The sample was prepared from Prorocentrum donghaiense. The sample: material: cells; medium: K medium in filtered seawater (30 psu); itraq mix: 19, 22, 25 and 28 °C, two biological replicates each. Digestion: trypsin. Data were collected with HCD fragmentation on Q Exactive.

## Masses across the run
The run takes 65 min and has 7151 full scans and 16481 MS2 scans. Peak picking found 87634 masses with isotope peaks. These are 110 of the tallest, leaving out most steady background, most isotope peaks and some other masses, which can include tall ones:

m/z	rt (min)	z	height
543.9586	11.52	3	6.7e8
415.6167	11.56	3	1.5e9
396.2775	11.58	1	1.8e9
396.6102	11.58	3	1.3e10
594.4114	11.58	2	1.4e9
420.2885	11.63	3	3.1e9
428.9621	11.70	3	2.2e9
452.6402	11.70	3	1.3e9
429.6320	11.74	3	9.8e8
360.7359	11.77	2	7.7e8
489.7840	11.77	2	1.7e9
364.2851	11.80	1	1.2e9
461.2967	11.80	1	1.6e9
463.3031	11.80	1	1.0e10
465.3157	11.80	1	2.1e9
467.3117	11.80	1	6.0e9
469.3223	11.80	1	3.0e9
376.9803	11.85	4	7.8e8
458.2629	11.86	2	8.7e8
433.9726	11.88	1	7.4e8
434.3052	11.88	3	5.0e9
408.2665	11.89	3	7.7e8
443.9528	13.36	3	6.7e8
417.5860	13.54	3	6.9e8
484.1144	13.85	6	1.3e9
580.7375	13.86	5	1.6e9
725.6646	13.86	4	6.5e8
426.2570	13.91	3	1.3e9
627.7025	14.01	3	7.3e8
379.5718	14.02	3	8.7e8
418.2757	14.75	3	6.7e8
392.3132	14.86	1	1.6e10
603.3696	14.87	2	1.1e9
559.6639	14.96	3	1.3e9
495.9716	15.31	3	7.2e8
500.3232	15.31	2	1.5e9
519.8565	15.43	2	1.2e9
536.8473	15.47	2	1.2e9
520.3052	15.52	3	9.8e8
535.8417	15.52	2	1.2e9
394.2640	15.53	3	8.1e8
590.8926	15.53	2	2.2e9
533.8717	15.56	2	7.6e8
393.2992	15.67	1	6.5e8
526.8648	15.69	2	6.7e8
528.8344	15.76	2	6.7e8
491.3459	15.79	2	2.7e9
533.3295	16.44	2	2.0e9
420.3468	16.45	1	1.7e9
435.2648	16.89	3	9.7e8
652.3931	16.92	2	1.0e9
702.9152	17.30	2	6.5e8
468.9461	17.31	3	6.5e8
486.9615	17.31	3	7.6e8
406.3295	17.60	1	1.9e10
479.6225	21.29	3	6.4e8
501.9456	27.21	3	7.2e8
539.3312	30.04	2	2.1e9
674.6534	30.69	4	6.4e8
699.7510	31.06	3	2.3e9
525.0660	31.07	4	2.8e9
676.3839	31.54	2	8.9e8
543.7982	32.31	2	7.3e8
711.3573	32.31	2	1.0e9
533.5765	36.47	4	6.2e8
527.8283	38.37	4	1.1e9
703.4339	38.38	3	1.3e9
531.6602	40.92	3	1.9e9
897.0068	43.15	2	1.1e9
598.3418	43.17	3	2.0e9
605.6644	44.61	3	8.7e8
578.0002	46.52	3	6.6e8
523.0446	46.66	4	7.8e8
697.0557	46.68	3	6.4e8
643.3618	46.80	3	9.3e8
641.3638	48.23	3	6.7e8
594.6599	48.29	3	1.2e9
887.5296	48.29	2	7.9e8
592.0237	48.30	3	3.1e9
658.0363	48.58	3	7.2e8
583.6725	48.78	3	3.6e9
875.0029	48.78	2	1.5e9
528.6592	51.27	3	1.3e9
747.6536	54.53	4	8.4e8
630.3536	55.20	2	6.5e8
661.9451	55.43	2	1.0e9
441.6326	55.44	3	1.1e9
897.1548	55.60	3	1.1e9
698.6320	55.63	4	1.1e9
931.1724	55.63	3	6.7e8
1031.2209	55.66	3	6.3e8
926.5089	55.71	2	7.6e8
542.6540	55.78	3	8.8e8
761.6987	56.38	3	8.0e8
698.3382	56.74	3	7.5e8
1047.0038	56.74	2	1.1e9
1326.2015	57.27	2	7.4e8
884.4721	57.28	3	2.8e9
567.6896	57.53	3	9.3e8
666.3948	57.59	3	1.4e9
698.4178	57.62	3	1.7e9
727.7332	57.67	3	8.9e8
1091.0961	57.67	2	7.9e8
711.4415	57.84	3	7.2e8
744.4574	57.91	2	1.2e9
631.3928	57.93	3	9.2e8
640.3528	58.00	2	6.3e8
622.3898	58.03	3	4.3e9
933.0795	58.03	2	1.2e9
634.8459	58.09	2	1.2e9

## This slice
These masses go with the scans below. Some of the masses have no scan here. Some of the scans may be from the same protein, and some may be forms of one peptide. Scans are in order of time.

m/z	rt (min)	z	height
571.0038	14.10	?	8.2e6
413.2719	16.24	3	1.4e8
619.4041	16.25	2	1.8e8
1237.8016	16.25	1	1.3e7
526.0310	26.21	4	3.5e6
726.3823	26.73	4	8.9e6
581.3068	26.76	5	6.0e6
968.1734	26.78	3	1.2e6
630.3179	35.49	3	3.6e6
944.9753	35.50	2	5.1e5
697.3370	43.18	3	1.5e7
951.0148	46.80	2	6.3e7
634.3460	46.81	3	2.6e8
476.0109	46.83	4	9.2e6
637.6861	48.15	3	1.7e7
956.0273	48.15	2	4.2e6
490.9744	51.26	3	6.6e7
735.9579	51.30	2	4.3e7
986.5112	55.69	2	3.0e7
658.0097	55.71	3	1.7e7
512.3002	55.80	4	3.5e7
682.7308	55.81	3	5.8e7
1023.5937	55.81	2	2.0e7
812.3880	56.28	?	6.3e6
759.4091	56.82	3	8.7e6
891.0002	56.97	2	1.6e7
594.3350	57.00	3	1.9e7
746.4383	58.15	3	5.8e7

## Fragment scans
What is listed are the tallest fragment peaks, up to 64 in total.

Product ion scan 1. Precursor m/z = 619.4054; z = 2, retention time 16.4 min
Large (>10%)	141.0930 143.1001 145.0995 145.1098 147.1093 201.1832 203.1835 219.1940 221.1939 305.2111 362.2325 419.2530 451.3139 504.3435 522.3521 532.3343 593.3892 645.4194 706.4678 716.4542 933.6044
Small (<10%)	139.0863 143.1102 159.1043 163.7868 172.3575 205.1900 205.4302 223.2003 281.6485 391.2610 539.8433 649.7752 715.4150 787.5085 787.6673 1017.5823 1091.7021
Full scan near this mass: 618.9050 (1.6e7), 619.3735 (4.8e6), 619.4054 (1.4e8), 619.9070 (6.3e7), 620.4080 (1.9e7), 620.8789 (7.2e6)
First choice: [iTRAQ8plex]-GGIIAAK[iTRAQ8plex] (0.85) or none of these (0.15)
Source protein: Small ribosomal subunit protein uS5 (PCOR1329_LOCUS64362, A0ABN9W5Z7, Prorocentrum cordatum)
Fragment matches: {"305.2111": "cleaved tag", "362.2325": "b1", "391.2610": "a2", "419.2530": "b2", "451.3139": "y1", "504.3435": "a3", "522.3521": "y2", "532.3343": "b3", "593.3892": "y3", "645.4194": "b4", "706.4678": "y4", "716.4542": "b5"}

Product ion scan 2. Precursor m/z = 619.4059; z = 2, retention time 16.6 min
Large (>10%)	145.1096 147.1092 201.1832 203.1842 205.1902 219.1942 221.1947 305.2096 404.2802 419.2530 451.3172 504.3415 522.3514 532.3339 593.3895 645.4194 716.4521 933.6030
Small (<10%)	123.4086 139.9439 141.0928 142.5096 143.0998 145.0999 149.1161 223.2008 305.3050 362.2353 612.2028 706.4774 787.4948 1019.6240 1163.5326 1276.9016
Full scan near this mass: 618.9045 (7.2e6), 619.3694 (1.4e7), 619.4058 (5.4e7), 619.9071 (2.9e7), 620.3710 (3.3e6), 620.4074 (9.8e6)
Same precursor as scan 1 and at about the same time. Shared peaks include that scan's b2, b3, b4, b5, y1, y2, y3 and y4.
First choice: [iTRAQ8plex]-GGIIAAK[iTRAQ8plex] (0.85) or none of these (0.15)
Source protein: Small ribosomal subunit protein uS5 (PCOR1329_LOCUS64362, A0ABN9W5Z7, Prorocentrum cordatum)
Fragment matches: {"305.2096": "cleaved tag", "362.2353": "b1", "419.2530": "b2", "451.3172": "y1", "504.3415": "a3", "522.3514": "y2", "532.3339": "b3", "593.3895": "y3", "645.4194": "b4", "706.4774": "y4", "716.4521": "b5", "787.4948": "b6"}

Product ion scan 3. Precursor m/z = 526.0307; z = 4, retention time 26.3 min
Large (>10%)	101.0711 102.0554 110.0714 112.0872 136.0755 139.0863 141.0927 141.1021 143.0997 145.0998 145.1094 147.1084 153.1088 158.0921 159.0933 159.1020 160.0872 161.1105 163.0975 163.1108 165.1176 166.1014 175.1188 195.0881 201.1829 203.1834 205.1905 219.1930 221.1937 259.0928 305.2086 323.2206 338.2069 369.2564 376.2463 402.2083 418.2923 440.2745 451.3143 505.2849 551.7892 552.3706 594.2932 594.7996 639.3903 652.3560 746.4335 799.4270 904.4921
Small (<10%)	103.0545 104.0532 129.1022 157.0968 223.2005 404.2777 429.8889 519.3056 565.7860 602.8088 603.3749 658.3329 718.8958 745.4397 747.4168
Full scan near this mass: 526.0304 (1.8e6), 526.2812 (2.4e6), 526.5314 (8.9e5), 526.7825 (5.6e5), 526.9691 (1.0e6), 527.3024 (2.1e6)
First choice: [iTRAQ8plex]-AEFFHGHGQFSTK[iTRAQ8plex] (0.99)
Source protein: Carboxypeptidase (PCOR1329_LOCUS15273, A0ABN9R0P6, Prorocentrum cordatum)
Fragment matches: {"101.0711": "immonium Q", "102.0554": "immonium E", "110.0714": "immonium H", "305.2086": "cleaved tag", "376.2463": "b1", "451.3143": "y1", "505.2849": "b2", "552.3706": "y2", "565.7860": "b7²⁺", "594.2932": "b8²⁺", "594.7996": "b8²⁺ M+1", "639.3903": "y3", "652.3560": "b3", "658.3329": "b9²⁺", "799.4270": "b4"}

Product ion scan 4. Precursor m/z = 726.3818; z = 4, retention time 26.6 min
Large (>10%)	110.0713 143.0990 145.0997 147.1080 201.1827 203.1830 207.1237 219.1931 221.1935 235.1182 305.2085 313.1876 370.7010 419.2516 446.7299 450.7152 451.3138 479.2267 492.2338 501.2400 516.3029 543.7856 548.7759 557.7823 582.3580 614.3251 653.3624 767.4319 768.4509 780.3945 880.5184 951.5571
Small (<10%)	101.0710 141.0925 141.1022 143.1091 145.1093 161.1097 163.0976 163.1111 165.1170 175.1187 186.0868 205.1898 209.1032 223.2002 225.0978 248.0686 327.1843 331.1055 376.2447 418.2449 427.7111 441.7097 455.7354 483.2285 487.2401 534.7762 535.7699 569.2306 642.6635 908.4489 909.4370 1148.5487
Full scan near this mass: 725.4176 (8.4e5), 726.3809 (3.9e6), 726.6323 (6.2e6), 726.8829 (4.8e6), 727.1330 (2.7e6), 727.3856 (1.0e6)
First choice: [iTRAQ8plex]-NPHSC[Carbamidomethyl]TILVQGSTDHAIGQMK[iTRAQ8plex] (0.99)
Source protein: T-complex protein 1 subunit zeta (PCOR1329_LOCUS58610, A0ABN9VJF4, Prorocentrum cordatum)
Fragment matches: {"101.0710": "immonium Q", "110.0713": "immonium H", "186.0868": "int QG", "207.1237": "int PH-CO", "209.1032": "int HA", "225.0978": "int HS", "235.1182": "int PH", "248.0686": "int SC[Carbamidomethyl]", "305.2085": "cleaved tag", "327.1843": "b3²⁺", "370.7010": "b4²⁺", "419.2516": "b1", "441.7097": "b5-H2O²⁺", "450.7152": "b5²⁺", "451.3138": "y1", "492.2338": "b6-H2O²⁺", "501.2400": "b6²⁺", "516.3029": "b2", "548.7759": "b7-H2O²⁺", "557.7823": "b7²⁺", "582.3580": "y2", "614.3251": "b8²⁺", "653.3624": "b3", "767.4319": "y4", "780.3945": "y12-NH3²⁺", "880.5184": "y5", "951.5571": "y6"}

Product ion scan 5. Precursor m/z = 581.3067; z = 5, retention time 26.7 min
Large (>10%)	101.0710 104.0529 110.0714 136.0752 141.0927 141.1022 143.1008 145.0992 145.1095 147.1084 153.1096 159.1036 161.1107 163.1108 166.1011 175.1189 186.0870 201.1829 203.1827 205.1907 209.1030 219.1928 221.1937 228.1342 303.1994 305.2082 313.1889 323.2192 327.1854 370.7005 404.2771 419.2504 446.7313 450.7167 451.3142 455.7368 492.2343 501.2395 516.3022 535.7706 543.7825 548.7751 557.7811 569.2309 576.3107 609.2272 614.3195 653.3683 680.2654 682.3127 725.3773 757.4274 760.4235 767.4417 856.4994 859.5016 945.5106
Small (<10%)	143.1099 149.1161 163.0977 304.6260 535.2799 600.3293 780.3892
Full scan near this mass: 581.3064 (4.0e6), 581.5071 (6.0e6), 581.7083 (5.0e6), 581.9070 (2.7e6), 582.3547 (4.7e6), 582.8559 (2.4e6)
The same neutral mass as scan 4, in a different charge state and at about the same time. Shared peaks include that scan's b3²⁺, b4²⁺, b5²⁺, b6²⁺, b7²⁺, b8²⁺, y1 and y4.
First choice: [iTRAQ8plex]-NPHSC[Carbamidomethyl]TILVQGSTDHAIGQMK[iTRAQ8plex] (0.99)
Source protein: T-complex protein 1 subunit zeta (PCOR1329_LOCUS58610, A0ABN9VJF4, Prorocentrum cordatum)
Fragment matches: {"101.0710": "immonium Q", "104.0529": "immonium M", "110.0714": "immonium H", "186.0870": "int QG", "209.1030": "int HA", "228.1342": "int VQ", "305.2082": "cleaved tag", "327.1854": "b3²⁺", "370.7005": "b4²⁺", "419.2504": "b1", "450.7167": "b5²⁺", "451.3142": "y1", "492.2343": "b6-H2O²⁺", "501.2395": "b6²⁺", "516.3022": "b2", "548.7751": "b7-H2O²⁺", "557.7811": "b7²⁺", "614.3195": "b8²⁺", "653.3683": "b3", "767.4417": "y4", "780.3892": "y12-NH3²⁺"}

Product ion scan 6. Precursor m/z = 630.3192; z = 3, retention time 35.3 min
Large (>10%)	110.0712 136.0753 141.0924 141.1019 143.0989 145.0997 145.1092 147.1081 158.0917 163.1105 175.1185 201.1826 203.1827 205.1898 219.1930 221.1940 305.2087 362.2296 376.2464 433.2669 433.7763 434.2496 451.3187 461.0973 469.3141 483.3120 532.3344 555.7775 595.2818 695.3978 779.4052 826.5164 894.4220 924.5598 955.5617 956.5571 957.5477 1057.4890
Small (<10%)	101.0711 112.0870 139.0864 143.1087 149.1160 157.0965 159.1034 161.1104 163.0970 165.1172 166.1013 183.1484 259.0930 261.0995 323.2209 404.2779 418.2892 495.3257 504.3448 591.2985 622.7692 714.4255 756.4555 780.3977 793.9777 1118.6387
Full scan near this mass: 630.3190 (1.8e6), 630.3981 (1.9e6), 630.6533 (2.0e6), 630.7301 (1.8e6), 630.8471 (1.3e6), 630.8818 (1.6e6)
First choice: [iTRAQ8plex]-GAVYHYDAIGSFER (0.99)
Source protein: Proteasome subunit beta (PCOR1329_LOCUS60874, A0ABN9VSU4, Prorocentrum cordatum)
Fragment matches: {"110.0712": "immonium H", "112.0870": "immonium R-NH3", "136.0753": "immonium Y", "158.0917": "y1-NH3", "175.1185": "y1", "305.2087": "cleaved tag", "362.2296": "b1", "433.2669": "b2", "504.3448": "a3", "532.3344": "b3", "555.7775": "b7²⁺", "591.2985": "b8²⁺", "595.2818": "y5", "695.3978": "b4", "779.4052": "y7", "894.4220": "y8", "1057.4890": "y9"}

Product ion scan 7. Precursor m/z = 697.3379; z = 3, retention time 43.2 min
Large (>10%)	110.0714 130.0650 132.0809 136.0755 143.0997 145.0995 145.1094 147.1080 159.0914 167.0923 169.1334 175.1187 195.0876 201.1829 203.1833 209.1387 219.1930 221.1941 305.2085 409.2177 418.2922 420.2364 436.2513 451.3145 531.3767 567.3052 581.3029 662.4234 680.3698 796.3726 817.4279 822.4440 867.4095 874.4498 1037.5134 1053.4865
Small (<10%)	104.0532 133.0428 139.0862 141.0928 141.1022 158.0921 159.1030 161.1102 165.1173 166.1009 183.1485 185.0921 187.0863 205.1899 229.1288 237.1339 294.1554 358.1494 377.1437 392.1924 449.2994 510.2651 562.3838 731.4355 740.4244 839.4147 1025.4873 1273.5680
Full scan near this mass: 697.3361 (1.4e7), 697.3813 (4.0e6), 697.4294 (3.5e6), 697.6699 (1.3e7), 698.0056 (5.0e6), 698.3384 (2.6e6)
First choice: [iTRAQ8plex]-DFNDAWYGHVATYAR (0.99)
Source protein: Uncharacterized protein (PCOR1329_LOCUS52887, A0ABN9UYU0, Prorocentrum cordatum)
Fragment matches: {"110.0714": "immonium H", "136.0755": "immonium Y", "158.0921": "y1-NH3", "159.0914": "immonium W", "167.0923": "int GH-CO", "175.1187": "y1", "195.0876": "int GH", "209.1387": "int HV-CO", "229.1288": "y2-NH3", "237.1339": "int HV", "294.1554": "int GHV", "358.1494": "int YGH", "377.1437": "int FND", "392.1924": "y3-NH3", "409.2177": "y3", "420.2364": "b1", "510.2651": "y4", "567.3052": "b2", "581.3029": "y5", "680.3698": "y6", "796.3726": "b4", "817.4279": "y7", "839.4147": "a5", "867.4095": "b5", "874.4498": "y8", "1037.5134": "y9", "1053.4865": "b6", "1273.5680": "b8"}

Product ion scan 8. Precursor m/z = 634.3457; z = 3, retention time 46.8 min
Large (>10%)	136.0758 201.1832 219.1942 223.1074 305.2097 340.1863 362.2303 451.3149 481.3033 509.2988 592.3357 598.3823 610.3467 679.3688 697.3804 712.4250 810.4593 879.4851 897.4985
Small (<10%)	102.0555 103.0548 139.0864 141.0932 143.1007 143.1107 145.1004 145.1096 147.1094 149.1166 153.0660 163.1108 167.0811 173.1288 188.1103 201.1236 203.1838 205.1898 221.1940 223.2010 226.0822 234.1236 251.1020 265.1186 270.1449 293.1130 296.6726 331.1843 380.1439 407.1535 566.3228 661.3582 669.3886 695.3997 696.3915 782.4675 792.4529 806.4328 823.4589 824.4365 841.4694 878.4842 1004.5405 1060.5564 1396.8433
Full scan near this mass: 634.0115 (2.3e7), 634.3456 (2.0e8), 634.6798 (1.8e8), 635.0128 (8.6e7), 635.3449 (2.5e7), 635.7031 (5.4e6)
First choice: [iTRAQ8plex]-GFTSLSYENFK[iTRAQ8plex] (0.99)
Source protein: K Homology domain-containing protein (PCOR1329_LOCUS85329, A0ABN9YFX6, Prorocentrum cordatum)
Fragment matches: {"102.0555": "immonium E", "136.0758": "immonium Y", "173.1288": "int SL-CO", "201.1236": "int SL", "223.1074": "int SY-CO", "251.1020": "int SY", "265.1186": "int YE-CO", "293.1130": "int YE", "305.2097": "cleaved tag", "362.2303": "b1", "380.1439": "int SYE", "407.1535": "int YEN", "451.3149": "y1", "481.3033": "a2", "509.2988": "b2", "592.3357": "b3-H2O", "598.3823": "y2", "610.3467": "b3", "679.3688": "b4-H2O", "695.3997": "y3-NH3", "697.3804": "b4", "712.4250": "y3", "782.4675": "a5", "792.4529": "b5-H2O", "810.4593": "b5", "823.4589": "y4-H2O", "824.4365": "y4-NH3", "841.4694": "y4", "879.4851": "b6-H2O", "897.4985": "b6", "1004.5405": "y5", "1060.5564": "b7"}

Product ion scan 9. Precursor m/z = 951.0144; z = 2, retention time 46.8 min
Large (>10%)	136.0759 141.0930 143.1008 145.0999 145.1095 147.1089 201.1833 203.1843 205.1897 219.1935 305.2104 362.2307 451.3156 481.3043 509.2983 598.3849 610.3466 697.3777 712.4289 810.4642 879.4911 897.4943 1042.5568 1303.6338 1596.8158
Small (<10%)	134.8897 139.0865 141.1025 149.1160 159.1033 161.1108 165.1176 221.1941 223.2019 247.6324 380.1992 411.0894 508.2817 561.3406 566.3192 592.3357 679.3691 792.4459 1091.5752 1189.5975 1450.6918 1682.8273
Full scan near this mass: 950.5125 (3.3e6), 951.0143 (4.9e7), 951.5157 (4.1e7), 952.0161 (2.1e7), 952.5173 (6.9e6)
The same neutral mass as scan 8, at another charge and at about the same time. The peaks in common include that scan's b2, b3, b4, b5, b6, y1, y2 and y3.
First choice: [iTRAQ8plex]-GFTSLSYENFK[iTRAQ8plex] (0.99)
Source protein: K Homology domain-containing protein (PCOR1329_LOCUS85329, A0ABN9YFX6, Prorocentrum cordatum)
Fragment matches: {"136.0759": "immonium Y", "305.2104": "cleaved tag", "362.2307": "b1", "451.3156": "y1", "481.3043": "a2", "509.2983": "b2", "592.3357": "b3-H2O", "598.3849": "y2", "610.3466": "b3", "679.3691": "b4-H2O", "697.3777": "b4", "712.4289": "y3", "792.4459": "b5-H2O", "810.4642": "b5", "879.4911": "b6-H2O", "897.4943": "b6", "1042.5568": "b7-H2O", "1091.5752": "y6", "1189.5975": "b8", "1303.6338": "b9", "1450.6918": "b10"}

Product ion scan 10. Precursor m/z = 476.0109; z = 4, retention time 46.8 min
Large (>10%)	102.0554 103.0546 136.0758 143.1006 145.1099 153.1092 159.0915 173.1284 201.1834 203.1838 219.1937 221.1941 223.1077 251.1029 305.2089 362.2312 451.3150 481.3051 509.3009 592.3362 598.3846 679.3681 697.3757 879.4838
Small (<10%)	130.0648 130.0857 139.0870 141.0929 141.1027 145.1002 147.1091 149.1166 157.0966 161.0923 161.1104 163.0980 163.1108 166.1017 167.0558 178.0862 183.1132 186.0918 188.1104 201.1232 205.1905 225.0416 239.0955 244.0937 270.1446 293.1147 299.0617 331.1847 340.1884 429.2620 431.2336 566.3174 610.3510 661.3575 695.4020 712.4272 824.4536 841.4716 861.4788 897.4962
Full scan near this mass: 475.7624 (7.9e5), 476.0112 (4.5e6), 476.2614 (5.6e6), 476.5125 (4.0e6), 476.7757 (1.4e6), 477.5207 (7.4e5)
The same neutral mass as scan 9, at another charge and at about the same time. The peaks in common include scan 9's b1, b2, b3, b4, b6, y1, y2 and y3.
First choice: [iTRAQ8plex]-GFTSLSYENFK[iTRAQ8plex] (0.99)
Source protein: K Homology domain-containing protein (PCOR1329_LOCUS85329, A0ABN9YFX6, Prorocentrum cordatum)
Fragment matches: {"102.0554": "immonium E", "136.0758": "immonium Y", "173.1284": "int SL-CO", "183.1132": "int SL-H2O", "201.1232": "int SL", "223.1077": "int SY-CO", "244.0937": "int EN", "251.1029": "int SY", "293.1147": "int YE", "305.2089": "cleaved tag", "362.2312": "b1", "451.3150": "y1", "481.3051": "a2", "509.3009": "b2", "592.3362": "b3-H2O", "598.3846": "y2", "610.3510": "b3", "679.3681": "b4-H2O", "695.4020": "y3-NH3", "697.3757": "b4", "712.4272": "y3", "824.4536": "y4-NH3", "841.4716": "y4", "879.4838": "b6-H2O", "897.4962": "b6"}

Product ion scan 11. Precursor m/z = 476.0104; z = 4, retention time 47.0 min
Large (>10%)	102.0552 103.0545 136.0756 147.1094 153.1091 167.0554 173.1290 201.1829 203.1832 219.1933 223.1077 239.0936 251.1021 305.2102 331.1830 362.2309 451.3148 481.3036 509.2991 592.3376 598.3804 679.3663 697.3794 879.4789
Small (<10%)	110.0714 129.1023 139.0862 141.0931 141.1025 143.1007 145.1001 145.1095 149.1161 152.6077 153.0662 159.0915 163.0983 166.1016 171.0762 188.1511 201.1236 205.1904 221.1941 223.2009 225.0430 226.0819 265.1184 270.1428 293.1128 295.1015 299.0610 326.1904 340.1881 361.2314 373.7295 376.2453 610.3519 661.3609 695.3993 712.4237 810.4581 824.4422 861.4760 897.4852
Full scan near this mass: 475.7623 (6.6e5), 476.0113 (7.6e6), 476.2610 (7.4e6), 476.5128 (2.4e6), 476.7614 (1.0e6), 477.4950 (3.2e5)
Same neutral mass as scan 9, in a different charge state and at about the same time. The peaks in common include scan 9's b2, b3, b4, b5, b6, y1, y2 and y3.
First choice: [iTRAQ8plex]-GFTSLSYENFK[iTRAQ8plex] (0.99)
Source protein: K Homology domain-containing protein (PCOR1329_LOCUS85329, A0ABN9YFX6, Prorocentrum cordatum)
Fragment matches: {"102.0552": "immonium E", "136.0756": "immonium Y", "173.1290": "int SL-CO", "201.1236": "int SL", "223.1077": "int SY-CO", "251.1021": "int SY", "265.1184": "int YE-CO", "293.1128": "int YE", "305.2102": "cleaved tag", "362.2309": "b1", "451.3148": "y1", "481.3036": "a2", "509.2991": "b2", "592.3376": "b3-H2O", "598.3804": "y2", "610.3519": "b3", "679.3663": "b4-H2O", "695.3993": "y3-NH3", "697.3794": "b4", "712.4237": "y3", "810.4581": "b5", "824.4422": "y4-NH3", "879.4789": "b6-H2O", "897.4852": "b6"}

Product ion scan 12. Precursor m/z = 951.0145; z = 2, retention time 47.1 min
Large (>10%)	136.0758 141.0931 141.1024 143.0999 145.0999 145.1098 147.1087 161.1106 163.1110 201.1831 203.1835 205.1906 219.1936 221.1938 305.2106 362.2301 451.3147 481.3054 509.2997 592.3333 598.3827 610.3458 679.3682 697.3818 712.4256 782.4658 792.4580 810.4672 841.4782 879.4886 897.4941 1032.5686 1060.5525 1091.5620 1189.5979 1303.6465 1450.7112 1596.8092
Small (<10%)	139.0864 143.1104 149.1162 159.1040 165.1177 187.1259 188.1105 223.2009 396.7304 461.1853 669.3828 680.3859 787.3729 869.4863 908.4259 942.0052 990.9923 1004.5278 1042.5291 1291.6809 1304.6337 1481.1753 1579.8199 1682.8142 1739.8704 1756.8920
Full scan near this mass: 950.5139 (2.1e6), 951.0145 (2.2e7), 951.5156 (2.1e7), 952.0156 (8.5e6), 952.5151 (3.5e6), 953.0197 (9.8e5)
Same neutral mass as scan 10, in a different charge state and at about the same time. Recurring here: that scan's b2, b3, b4, b6, y1, y2, y3 and y4.
First choice: [iTRAQ8plex]-GFTSLSYENFK[iTRAQ8plex] (0.99)
Source protein: K Homology domain-containing protein (PCOR1329_LOCUS85329, A0ABN9YFX6, Prorocentrum cordatum)
Fragment matches: {"136.0758": "immonium Y", "305.2106": "cleaved tag", "362.2301": "b1", "451.3147": "y1", "481.3054": "a2", "509.2997": "b2", "592.3333": "b3-H2O", "598.3827": "y2", "610.3458": "b3", "669.3828": "a4", "679.3682": "b4-H2O", "697.3818": "b4", "712.4256": "y3", "782.4658": "a5", "792.4580": "b5-H2O", "810.4672": "b5", "841.4782": "y4", "879.4886": "b6-H2O", "897.4941": "b6", "942.0052": "precursor-H2O²⁺", "1004.5278": "y5", "1060.5525": "b7", "1091.5620": "y6", "1189.5979": "b8", "1291.6809": "y8", "1303.6465": "b9", "1450.7112": "b10"}

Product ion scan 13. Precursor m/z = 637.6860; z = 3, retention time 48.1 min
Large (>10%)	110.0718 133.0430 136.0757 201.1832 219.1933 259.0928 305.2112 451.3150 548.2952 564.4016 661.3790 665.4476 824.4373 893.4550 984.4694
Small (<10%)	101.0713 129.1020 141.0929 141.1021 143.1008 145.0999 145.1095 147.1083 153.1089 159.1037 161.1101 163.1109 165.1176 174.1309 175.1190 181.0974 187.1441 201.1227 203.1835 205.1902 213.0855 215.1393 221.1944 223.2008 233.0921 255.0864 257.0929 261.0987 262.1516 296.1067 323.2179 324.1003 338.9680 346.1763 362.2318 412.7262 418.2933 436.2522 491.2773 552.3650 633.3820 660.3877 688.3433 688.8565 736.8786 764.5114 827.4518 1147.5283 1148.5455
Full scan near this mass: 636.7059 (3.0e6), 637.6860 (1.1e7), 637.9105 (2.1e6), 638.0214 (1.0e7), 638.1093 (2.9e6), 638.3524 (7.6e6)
First choice: [iTRAQ8plex]-GEGIYC[Carbamidomethyl]YVTLK[iTRAQ8plex] (0.99)
Source protein: Acetyl-coenzyme A synthetase (PCOR1329_LOCUS39881, A0ABN9TK47, Prorocentrum cordatum)
Fragment matches: {"133.0430": "immonium C(cam)", "136.0757": "immonium Y", "187.1441": "int TL-CO", "201.1227": "int VT", "215.1393": "int TL", "296.1067": "int YC[Carbamidomethyl]-CO", "305.2112": "cleaved tag", "324.1003": "int YC[Carbamidomethyl]", "362.2318": "b1", "451.3150": "y1", "491.2773": "b2", "548.2952": "b3", "564.4016": "y2", "633.3820": "a4", "661.3790": "b4", "665.4476": "y3", "764.5114": "y4", "824.4373": "b5", "984.4694": "b6", "1147.5283": "b7"}

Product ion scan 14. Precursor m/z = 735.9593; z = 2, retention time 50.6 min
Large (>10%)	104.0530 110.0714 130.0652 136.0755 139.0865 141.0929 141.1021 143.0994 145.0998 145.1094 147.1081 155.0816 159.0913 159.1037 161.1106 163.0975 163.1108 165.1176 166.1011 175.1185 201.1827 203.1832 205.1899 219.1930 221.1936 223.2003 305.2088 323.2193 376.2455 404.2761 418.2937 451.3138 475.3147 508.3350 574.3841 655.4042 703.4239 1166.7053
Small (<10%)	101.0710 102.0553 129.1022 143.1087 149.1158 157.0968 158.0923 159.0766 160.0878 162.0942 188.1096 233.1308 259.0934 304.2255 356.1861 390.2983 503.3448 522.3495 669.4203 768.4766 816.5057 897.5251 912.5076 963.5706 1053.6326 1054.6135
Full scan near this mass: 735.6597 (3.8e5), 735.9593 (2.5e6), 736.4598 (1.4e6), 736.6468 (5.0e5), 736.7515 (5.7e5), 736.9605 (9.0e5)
First choice: [iTRAQ8plex]-LGVEIFGK[iTRAQ8plex] (0.99)
Source protein: T-complex protein 1 subunit zeta (PCOR1329_LOCUS58610, A0ABN9VJF4, Prorocentrum cordatum)
Fragment matches: {"102.0553": "immonium E", "305.2088": "cleaved tag", "390.2983": "a1", "418.2937": "b1", "451.3138": "y1", "475.3147": "b2", "508.3350": "y2", "574.3841": "b3", "655.4042": "y3", "703.4239": "b4", "816.5057": "b5", "897.5251": "y5", "963.5706": "b6"}

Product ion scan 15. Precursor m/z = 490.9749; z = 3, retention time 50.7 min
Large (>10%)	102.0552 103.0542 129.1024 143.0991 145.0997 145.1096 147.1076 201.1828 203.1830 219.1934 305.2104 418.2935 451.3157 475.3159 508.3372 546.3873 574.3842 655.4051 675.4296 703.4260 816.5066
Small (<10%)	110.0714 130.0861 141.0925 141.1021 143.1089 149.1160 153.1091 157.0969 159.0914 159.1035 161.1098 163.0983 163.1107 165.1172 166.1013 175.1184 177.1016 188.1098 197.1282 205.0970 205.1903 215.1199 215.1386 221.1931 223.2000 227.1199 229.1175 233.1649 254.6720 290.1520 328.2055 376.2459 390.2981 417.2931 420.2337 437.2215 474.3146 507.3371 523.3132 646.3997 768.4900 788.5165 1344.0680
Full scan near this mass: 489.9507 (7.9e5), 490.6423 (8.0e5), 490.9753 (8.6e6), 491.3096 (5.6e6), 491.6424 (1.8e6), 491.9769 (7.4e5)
The same neutral mass as scan 14, at another charge and at about the same time. Shared peaks include scan 14's b1, b2, b3, b4, b5, y1, y2 and y3.
First choice: [iTRAQ8plex]-LGVEIFGK[iTRAQ8plex] (0.99)
Source protein: T-complex protein 1 subunit zeta (PCOR1329_LOCUS58610, A0ABN9VJF4, Prorocentrum cordatum)
Fragment matches: {"102.0552": "immonium E", "129.1024": "int GV-CO", "157.0969": "int GV", "177.1016": "int FG-CO", "205.0970": "int FG", "229.1175": "int VE", "254.6720": "y2²⁺", "305.2104": "cleaved tag", "328.2055": "y3²⁺", "390.2981": "a1", "418.2935": "b1", "451.3157": "y1", "475.3159": "b2", "508.3372": "y2", "546.3873": "a3", "574.3842": "b3", "655.4051": "y3", "675.4296": "a4", "703.4260": "b4", "768.4900": "y4", "788.5165": "a5", "816.5066": "b5"}

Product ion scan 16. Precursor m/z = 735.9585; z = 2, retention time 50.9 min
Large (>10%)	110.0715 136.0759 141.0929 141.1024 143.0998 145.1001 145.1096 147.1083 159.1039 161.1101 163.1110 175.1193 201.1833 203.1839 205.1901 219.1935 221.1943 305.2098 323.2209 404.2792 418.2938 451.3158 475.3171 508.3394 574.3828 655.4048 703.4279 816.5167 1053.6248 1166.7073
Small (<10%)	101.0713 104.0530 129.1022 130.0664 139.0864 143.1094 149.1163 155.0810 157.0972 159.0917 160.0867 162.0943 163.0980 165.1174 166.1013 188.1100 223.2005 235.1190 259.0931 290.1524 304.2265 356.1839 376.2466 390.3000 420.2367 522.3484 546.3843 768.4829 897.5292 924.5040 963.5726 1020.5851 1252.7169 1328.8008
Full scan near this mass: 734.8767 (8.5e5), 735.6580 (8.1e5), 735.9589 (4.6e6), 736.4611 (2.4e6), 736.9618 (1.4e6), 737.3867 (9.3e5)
The same neutral mass as scan 15, in a different charge state and at about the same time. Shared peaks include scan 15's b2, b3, b4, b5, y1, y2, y3 and y4.
First choice: [iTRAQ8plex]-LGVEIFGK[iTRAQ8plex] (0.99)
Source protein: T-complex protein 1 subunit zeta (PCOR1329_LOCUS58610, A0ABN9VJF4, Prorocentrum cordatum)
Fragment matches: {"305.2098": "cleaved tag", "390.3000": "a1", "418.2938": "b1", "451.3158": "y1", "475.3171": "b2", "508.3394": "y2", "546.3843": "a3", "574.3828": "b3", "655.4048": "y3", "703.4279": "b4", "768.4829": "y4", "816.5167": "b5", "897.5292": "y5", "963.5726": "b6", "1020.5851": "b7", "1053.6248": "y7"}

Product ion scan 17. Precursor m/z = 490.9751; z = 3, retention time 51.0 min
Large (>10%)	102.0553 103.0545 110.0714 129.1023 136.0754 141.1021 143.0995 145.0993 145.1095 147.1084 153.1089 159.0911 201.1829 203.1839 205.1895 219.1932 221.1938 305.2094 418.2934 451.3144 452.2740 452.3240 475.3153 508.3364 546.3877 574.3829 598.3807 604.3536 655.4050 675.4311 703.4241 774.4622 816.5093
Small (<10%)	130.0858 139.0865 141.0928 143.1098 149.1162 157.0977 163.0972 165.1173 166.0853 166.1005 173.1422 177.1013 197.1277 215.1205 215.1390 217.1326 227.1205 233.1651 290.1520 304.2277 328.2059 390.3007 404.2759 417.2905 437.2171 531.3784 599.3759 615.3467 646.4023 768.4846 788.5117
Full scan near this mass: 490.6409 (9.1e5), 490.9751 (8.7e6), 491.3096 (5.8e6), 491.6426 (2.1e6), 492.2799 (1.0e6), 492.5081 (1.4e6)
Same neutral mass as scan 14, in a different charge state and at about the same time. Shared peaks include scan 14's b1, b2, b3, b4, b5, y1, y2 and y3.
First choice: [iTRAQ8plex]-LGVEIFGK[iTRAQ8plex] (0.99)
Source protein: T-complex protein 1 subunit zeta (PCOR1329_LOCUS58610, A0ABN9VJF4, Prorocentrum cordatum)
Fragment matches: {"102.0553": "immonium E", "129.1023": "int GV-CO", "157.0977": "int GV", "305.2094": "cleaved tag", "328.2059": "y3²⁺", "390.3007": "a1", "418.2934": "b1", "451.3144": "y1", "475.3153": "b2", "508.3364": "y2", "546.3877": "a3", "574.3829": "b3", "655.4050": "y3", "675.4311": "a4", "703.4241": "b4", "768.4846": "y4", "788.5117": "a5", "816.5093": "b5"}

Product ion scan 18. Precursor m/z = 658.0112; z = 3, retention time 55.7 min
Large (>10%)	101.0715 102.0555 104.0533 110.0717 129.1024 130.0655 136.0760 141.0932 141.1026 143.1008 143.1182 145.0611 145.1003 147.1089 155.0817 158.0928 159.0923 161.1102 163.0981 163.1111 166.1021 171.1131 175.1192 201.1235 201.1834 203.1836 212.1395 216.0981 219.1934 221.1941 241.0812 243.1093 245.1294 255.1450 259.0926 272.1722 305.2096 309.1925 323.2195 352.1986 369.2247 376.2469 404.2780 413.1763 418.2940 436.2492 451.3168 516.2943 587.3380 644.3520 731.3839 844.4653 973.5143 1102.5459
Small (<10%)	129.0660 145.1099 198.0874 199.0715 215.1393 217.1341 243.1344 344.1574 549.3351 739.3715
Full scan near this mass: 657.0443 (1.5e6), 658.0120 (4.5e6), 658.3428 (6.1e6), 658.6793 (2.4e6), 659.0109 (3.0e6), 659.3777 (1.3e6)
First choice: TNQSVGLGIEELSGAFPPR (0.99)
Source protein: Cytochrome c domain-containing protein (PCOR1329_LOCUS33126, A0ABN9SW50, Prorocentrum cordatum)
Fragment matches: {"101.0715": "immonium Q", "102.0555": "immonium E", "129.0660": "int GA", "143.1182": "int GL-CO", "145.0611": "int SG", "158.0928": "y1-NH3", "171.1131": "int GL", "175.1192": "y1", "198.0874": "b2-H2O", "199.0715": "b2-NH3", "201.1235": "int LS", "215.1393": "int IE-CO", "216.0981": "b2", "217.1341": "int FP-CO", "241.0812": "int EE-H2O", "243.1093": "int NQ", "243.1344": "int IE", "245.1294": "int FP", "255.1450": "y2-NH3", "259.0926": "int EE", "272.1722": "y2", "344.1574": "b3", "352.1986": "y3-NH3", "369.2247": "y3", "413.1763": "b4-H2O", "516.2943": "y4", "644.3520": "y6", "731.3839": "y7", "739.3715": "b8-H2O", "844.4653": "y8", "973.5143": "y9", "1102.5459": "y10"}

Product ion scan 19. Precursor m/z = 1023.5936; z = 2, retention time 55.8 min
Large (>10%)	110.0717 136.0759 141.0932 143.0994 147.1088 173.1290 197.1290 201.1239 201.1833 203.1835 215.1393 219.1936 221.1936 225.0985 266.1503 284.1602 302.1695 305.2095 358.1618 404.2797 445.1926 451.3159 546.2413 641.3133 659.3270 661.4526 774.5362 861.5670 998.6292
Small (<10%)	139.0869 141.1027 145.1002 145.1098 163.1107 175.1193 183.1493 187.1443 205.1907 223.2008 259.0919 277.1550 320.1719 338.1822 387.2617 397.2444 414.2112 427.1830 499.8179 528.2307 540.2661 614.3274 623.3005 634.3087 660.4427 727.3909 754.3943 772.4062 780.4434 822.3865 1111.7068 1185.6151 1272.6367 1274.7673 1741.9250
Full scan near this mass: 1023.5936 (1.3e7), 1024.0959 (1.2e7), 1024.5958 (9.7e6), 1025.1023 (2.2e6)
First choice: ITSIEDIYLHSLPIK[iTRAQ8plex] (0.99)
Source protein: Small ribosomal subunit protein uS5 (PCOR1329_LOCUS64362, A0ABN9W5Z7, Prorocentrum cordatum)
Fragment matches: {"110.0717": "immonium H", "136.0759": "immonium Y", "173.1290": "int SI-CO", "187.1443": "a2", "197.1290": "b2-H2O", "201.1239": "int SI", "215.1393": "b2", "225.0985": "int HS", "277.1550": "int IY", "284.1602": "b3-H2O", "302.1695": "b3", "305.2095": "cleaved tag", "320.1719": "int LHS-H2O", "338.1822": "int LHS", "358.1618": "int IED", "397.2444": "b4-H2O", "414.2112": "int YLH", "445.1926": "int SIED", "451.3159": "y1", "641.3133": "b6-H2O", "659.3270": "b6", "661.4526": "y3", "754.3943": "b7-H2O", "772.4062": "b7", "774.5362": "y4", "861.5670": "y5", "998.6292": "y6", "1111.7068": "y7", "1185.6151": "b10", "1272.6367": "b11", "1274.7673": "y8"}

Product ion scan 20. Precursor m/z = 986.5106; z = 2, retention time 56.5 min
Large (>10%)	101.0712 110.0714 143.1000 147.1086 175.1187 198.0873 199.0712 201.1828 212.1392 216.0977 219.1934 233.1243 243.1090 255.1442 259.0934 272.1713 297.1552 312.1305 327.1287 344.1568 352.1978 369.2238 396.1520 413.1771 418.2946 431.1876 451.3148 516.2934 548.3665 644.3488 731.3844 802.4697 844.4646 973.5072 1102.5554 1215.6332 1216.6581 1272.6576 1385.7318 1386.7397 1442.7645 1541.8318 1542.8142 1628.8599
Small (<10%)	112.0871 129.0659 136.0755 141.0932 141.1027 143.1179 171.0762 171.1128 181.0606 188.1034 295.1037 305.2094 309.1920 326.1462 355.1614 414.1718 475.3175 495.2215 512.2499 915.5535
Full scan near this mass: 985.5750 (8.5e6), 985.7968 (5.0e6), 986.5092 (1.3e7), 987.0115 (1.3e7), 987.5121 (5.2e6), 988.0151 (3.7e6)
The same neutral mass as scan 18, in a different charge state. Recurring here: scan 18's y2, y3, y4, y6, y7, y8, y9 and y10.
First choice: TNQSVGLGIEELSGAFPPR (0.99)
Source protein: Cytochrome c domain-containing protein (PCOR1329_LOCUS33126, A0ABN9SW50, Prorocentrum cordatum)
Fragment matches: {"101.0712": "immonium Q", "112.0871": "immonium R-NH3", "129.0659": "int GA", "143.1179": "int GL-CO", "171.1128": "int GL", "175.1187": "y1", "188.1034": "a2", "198.0873": "b2-H2O", "199.0712": "b2-NH3", "216.0977": "b2", "243.1090": "int NQ", "255.1442": "y2-NH3", "259.0934": "int EE", "272.1713": "y2", "326.1462": "b3-H2O", "327.1287": "b3-NH3", "344.1568": "b3", "352.1978": "y3-NH3", "369.2238": "y3", "413.1771": "b4-H2O", "431.1876": "b4", "512.2499": "b5-H2O", "516.2934": "y4", "644.3488": "y6", "731.3844": "y7", "844.4646": "y8", "973.5072": "y9", "1102.5554": "y10", "1215.6332": "y11", "1272.6576": "y12", "1385.7318": "y13", "1386.7397": "y13 M+1", "1442.7645": "y14", "1541.8318": "y15", "1628.8599": "y16"}

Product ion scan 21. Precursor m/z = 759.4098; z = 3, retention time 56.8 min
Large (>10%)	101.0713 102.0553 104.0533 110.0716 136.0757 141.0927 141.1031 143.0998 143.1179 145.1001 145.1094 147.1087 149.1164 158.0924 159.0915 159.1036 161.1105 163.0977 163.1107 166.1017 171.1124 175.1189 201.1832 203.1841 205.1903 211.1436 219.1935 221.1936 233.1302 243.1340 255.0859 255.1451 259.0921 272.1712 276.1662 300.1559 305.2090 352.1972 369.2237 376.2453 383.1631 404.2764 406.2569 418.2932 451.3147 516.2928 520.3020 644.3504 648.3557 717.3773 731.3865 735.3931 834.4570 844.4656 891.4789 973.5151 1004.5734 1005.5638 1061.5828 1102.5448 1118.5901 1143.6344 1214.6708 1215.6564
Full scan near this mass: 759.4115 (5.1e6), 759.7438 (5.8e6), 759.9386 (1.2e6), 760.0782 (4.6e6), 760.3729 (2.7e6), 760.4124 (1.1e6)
Against scan 18, this peptide measures about 304.20 Da heavier. Shared peaks include scan 18's y2, y3, y4, y6, y7, y8, y9 and y10. Moved by the same mass: that scan's b2 to 520.3020, b3 to 648.3557.
First choice: [iTRAQ8plex]-TNQSVGLGIEELSGAFPPR (0.99)
Source protein: Cytochrome c domain-containing protein (PCOR1329_LOCUS33126, A0ABN9SW50, Prorocentrum cordatum)
Fragment matches: {"101.0713": "immonium Q", "102.0553": "immonium E", "158.0924": "y1-NH3", "175.1189": "y1", "255.1451": "y2-NH3", "272.1712": "y2", "300.1559": "int GIE", "352.1972": "y3-NH3", "369.2237": "y3", "406.2569": "b1", "516.2928": "y4", "520.3020": "b2", "644.3504": "y6", "648.3557": "b3", "717.3773": "b4-H2O", "731.3865": "y7", "735.3931": "b4", "834.4570": "b5", "844.4656": "y8", "891.4789": "b6", "973.5151": "y9", "1004.5734": "b7", "1061.5828": "b8", "1102.5448": "y10", "1215.6564": "y11"}

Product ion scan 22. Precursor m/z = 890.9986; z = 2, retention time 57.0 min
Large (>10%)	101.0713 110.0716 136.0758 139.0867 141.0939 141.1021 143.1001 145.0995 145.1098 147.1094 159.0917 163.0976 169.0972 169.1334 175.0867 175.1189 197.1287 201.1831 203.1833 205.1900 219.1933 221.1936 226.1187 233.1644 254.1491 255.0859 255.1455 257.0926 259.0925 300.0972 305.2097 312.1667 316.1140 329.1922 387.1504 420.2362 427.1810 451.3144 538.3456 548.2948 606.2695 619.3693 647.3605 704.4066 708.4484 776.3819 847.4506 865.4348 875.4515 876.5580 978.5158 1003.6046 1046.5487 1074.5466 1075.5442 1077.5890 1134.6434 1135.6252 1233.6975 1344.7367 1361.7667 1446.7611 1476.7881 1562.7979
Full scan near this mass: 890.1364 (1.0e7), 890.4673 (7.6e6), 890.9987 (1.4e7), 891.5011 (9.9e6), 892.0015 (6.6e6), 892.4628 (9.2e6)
First choice: [iTRAQ8plex]-DQVMSLVVLYGPR (0.99)
Source protein: fructose-bisphosphatase (PCOR1329_LOCUS69650, A0ABN9WTR9, Prorocentrum cordatum)
Fragment matches: {"101.0713": "immonium Q", "136.0758": "immonium Y", "175.1189": "y1", "255.1455": "y2-NH3", "305.2097": "cleaved tag", "312.1667": "y3-NH3", "329.1922": "y3", "420.2362": "b1", "548.2948": "b2", "619.3693": "a3", "647.3605": "b3", "704.4066": "y6", "865.4348": "b5", "978.5158": "b6", "1003.6046": "y9", "1077.5890": "b7", "1134.6434": "y10", "1233.6975": "y11", "1344.7367": "y12-NH3", "1361.7667": "y12"}

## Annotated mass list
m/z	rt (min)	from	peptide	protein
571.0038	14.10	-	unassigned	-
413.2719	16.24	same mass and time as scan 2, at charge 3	[iTRAQ8plex]-GGIIAAK[iTRAQ8plex]	Small ribosomal subunit protein uS5 (A0ABN9W5Z7)
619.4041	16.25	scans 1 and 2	[iTRAQ8plex]-GGIIAAK[iTRAQ8plex]	Small ribosomal subunit protein uS5 (A0ABN9W5Z7)
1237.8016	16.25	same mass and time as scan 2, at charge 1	[iTRAQ8plex]-GGIIAAK[iTRAQ8plex]	Small ribosomal subunit protein uS5 (A0ABN9W5Z7)
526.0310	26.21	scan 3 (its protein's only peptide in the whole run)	[iTRAQ8plex]-AEFFHGHGQFSTK[iTRAQ8plex]	Carboxypeptidase (A0ABN9R0P6) (rests on one peptide)
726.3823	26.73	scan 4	[iTRAQ8plex]-NPHSC[Carbamidomethyl]TILVQGSTDHAIGQMK[iTRAQ8plex]	T-complex protein 1 subunit zeta (A0ABN9VJF4)
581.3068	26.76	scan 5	[iTRAQ8plex]-NPHSC[Carbamidomethyl]TILVQGSTDHAIGQMK[iTRAQ8plex]	T-complex protein 1 subunit zeta (A0ABN9VJF4)
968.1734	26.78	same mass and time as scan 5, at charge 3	[iTRAQ8plex]-NPHSC[Carbamidomethyl]TILVQGSTDHAIGQMK[iTRAQ8plex]	T-complex protein 1 subunit zeta (A0ABN9VJF4)
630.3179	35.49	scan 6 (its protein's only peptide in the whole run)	[iTRAQ8plex]-GAVYHYDAIGSFER	Proteasome subunit beta (A0ABN9VSU4) (rests on one peptide)
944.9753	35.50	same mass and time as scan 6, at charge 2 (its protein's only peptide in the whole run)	[iTRAQ8plex]-GAVYHYDAIGSFER	Proteasome subunit beta (A0ABN9VSU4) (rests on one peptide)
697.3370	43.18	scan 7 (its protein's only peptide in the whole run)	[iTRAQ8plex]-DFNDAWYGHVATYAR	Uncharacterized protein (A0ABN9UYU0) (rests on one peptide)
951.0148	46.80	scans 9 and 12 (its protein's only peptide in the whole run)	[iTRAQ8plex]-GFTSLSYENFK[iTRAQ8plex]	K Homology domain-containing protein (A0ABN9YFX6) (rests on one peptide)
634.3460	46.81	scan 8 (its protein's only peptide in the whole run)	[iTRAQ8plex]-GFTSLSYENFK[iTRAQ8plex]	K Homology domain-containing protein (A0ABN9YFX6) (rests on one peptide)
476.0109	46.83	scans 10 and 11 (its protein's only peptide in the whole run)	[iTRAQ8plex]-GFTSLSYENFK[iTRAQ8plex]	K Homology domain-containing protein (A0ABN9YFX6) (rests on one peptide)
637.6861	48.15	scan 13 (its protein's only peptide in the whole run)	[iTRAQ8plex]-GEGIYC[Carbamidomethyl]YVTLK[iTRAQ8plex]	Acetyl-coenzyme A synthetase (A0ABN9TK47) (rests on one peptide)
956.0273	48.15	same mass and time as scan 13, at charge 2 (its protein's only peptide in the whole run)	[iTRAQ8plex]-GEGIYC[Carbamidomethyl]YVTLK[iTRAQ8plex]	Acetyl-coenzyme A synthetase (A0ABN9TK47) (rests on one peptide)
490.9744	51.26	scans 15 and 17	[iTRAQ8plex]-LGVEIFGK[iTRAQ8plex]	T-complex protein 1 subunit zeta (A0ABN9VJF4)
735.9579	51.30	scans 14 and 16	[iTRAQ8plex]-LGVEIFGK[iTRAQ8plex]	T-complex protein 1 subunit zeta (A0ABN9VJF4)
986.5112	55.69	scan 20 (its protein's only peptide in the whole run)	TNQSVGLGIEELSGAFPPR	Cytochrome c domain-containing protein (A0ABN9SW50) (rests on one peptide)
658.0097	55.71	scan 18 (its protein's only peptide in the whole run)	TNQSVGLGIEELSGAFPPR	Cytochrome c domain-containing protein (A0ABN9SW50) (rests on one peptide)
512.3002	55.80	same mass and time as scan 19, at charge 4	ITSIEDIYLHSLPIK[iTRAQ8plex]	Small ribosomal subunit protein uS5 (A0ABN9W5Z7)
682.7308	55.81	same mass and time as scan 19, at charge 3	ITSIEDIYLHSLPIK[iTRAQ8plex]	Small ribosomal subunit protein uS5 (A0ABN9W5Z7)
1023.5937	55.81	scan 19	ITSIEDIYLHSLPIK[iTRAQ8plex]	Small ribosomal subunit protein uS5 (A0ABN9W5Z7)
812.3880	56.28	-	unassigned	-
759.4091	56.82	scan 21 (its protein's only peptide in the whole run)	[iTRAQ8plex]-TNQSVGLGIEELSGAFPPR	Cytochrome c domain-containing protein (A0ABN9SW50) (rests on one peptide)
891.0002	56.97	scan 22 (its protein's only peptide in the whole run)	[iTRAQ8plex]-DQVMSLVVLYGPR	fructose-bisphosphatase (A0ABN9WTR9) (rests on one peptide)
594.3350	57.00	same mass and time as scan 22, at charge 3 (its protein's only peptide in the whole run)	[iTRAQ8plex]-DQVMSLVVLYGPR	fructose-bisphosphatase (A0ABN9WTR9) (rests on one peptide)
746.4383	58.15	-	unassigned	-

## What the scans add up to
- Scans 1, 2 and 19: 2 peptides of Small ribosomal subunit protein uS5 (PCOR1329_LOCUS64362, A0ABN9W5Z7, Prorocentrum cordatum). These scans cover residues 751-765 and 830-836 of its 958 residues.
- Scans 4, 5, 14, 15, 16 and 17: 2 peptides of T-complex protein 1 subunit zeta (PCOR1329_LOCUS58610, A0ABN9VJF4, Prorocentrum cordatum). These scans cover residues 317-337 and 384-391 of its 480 residues.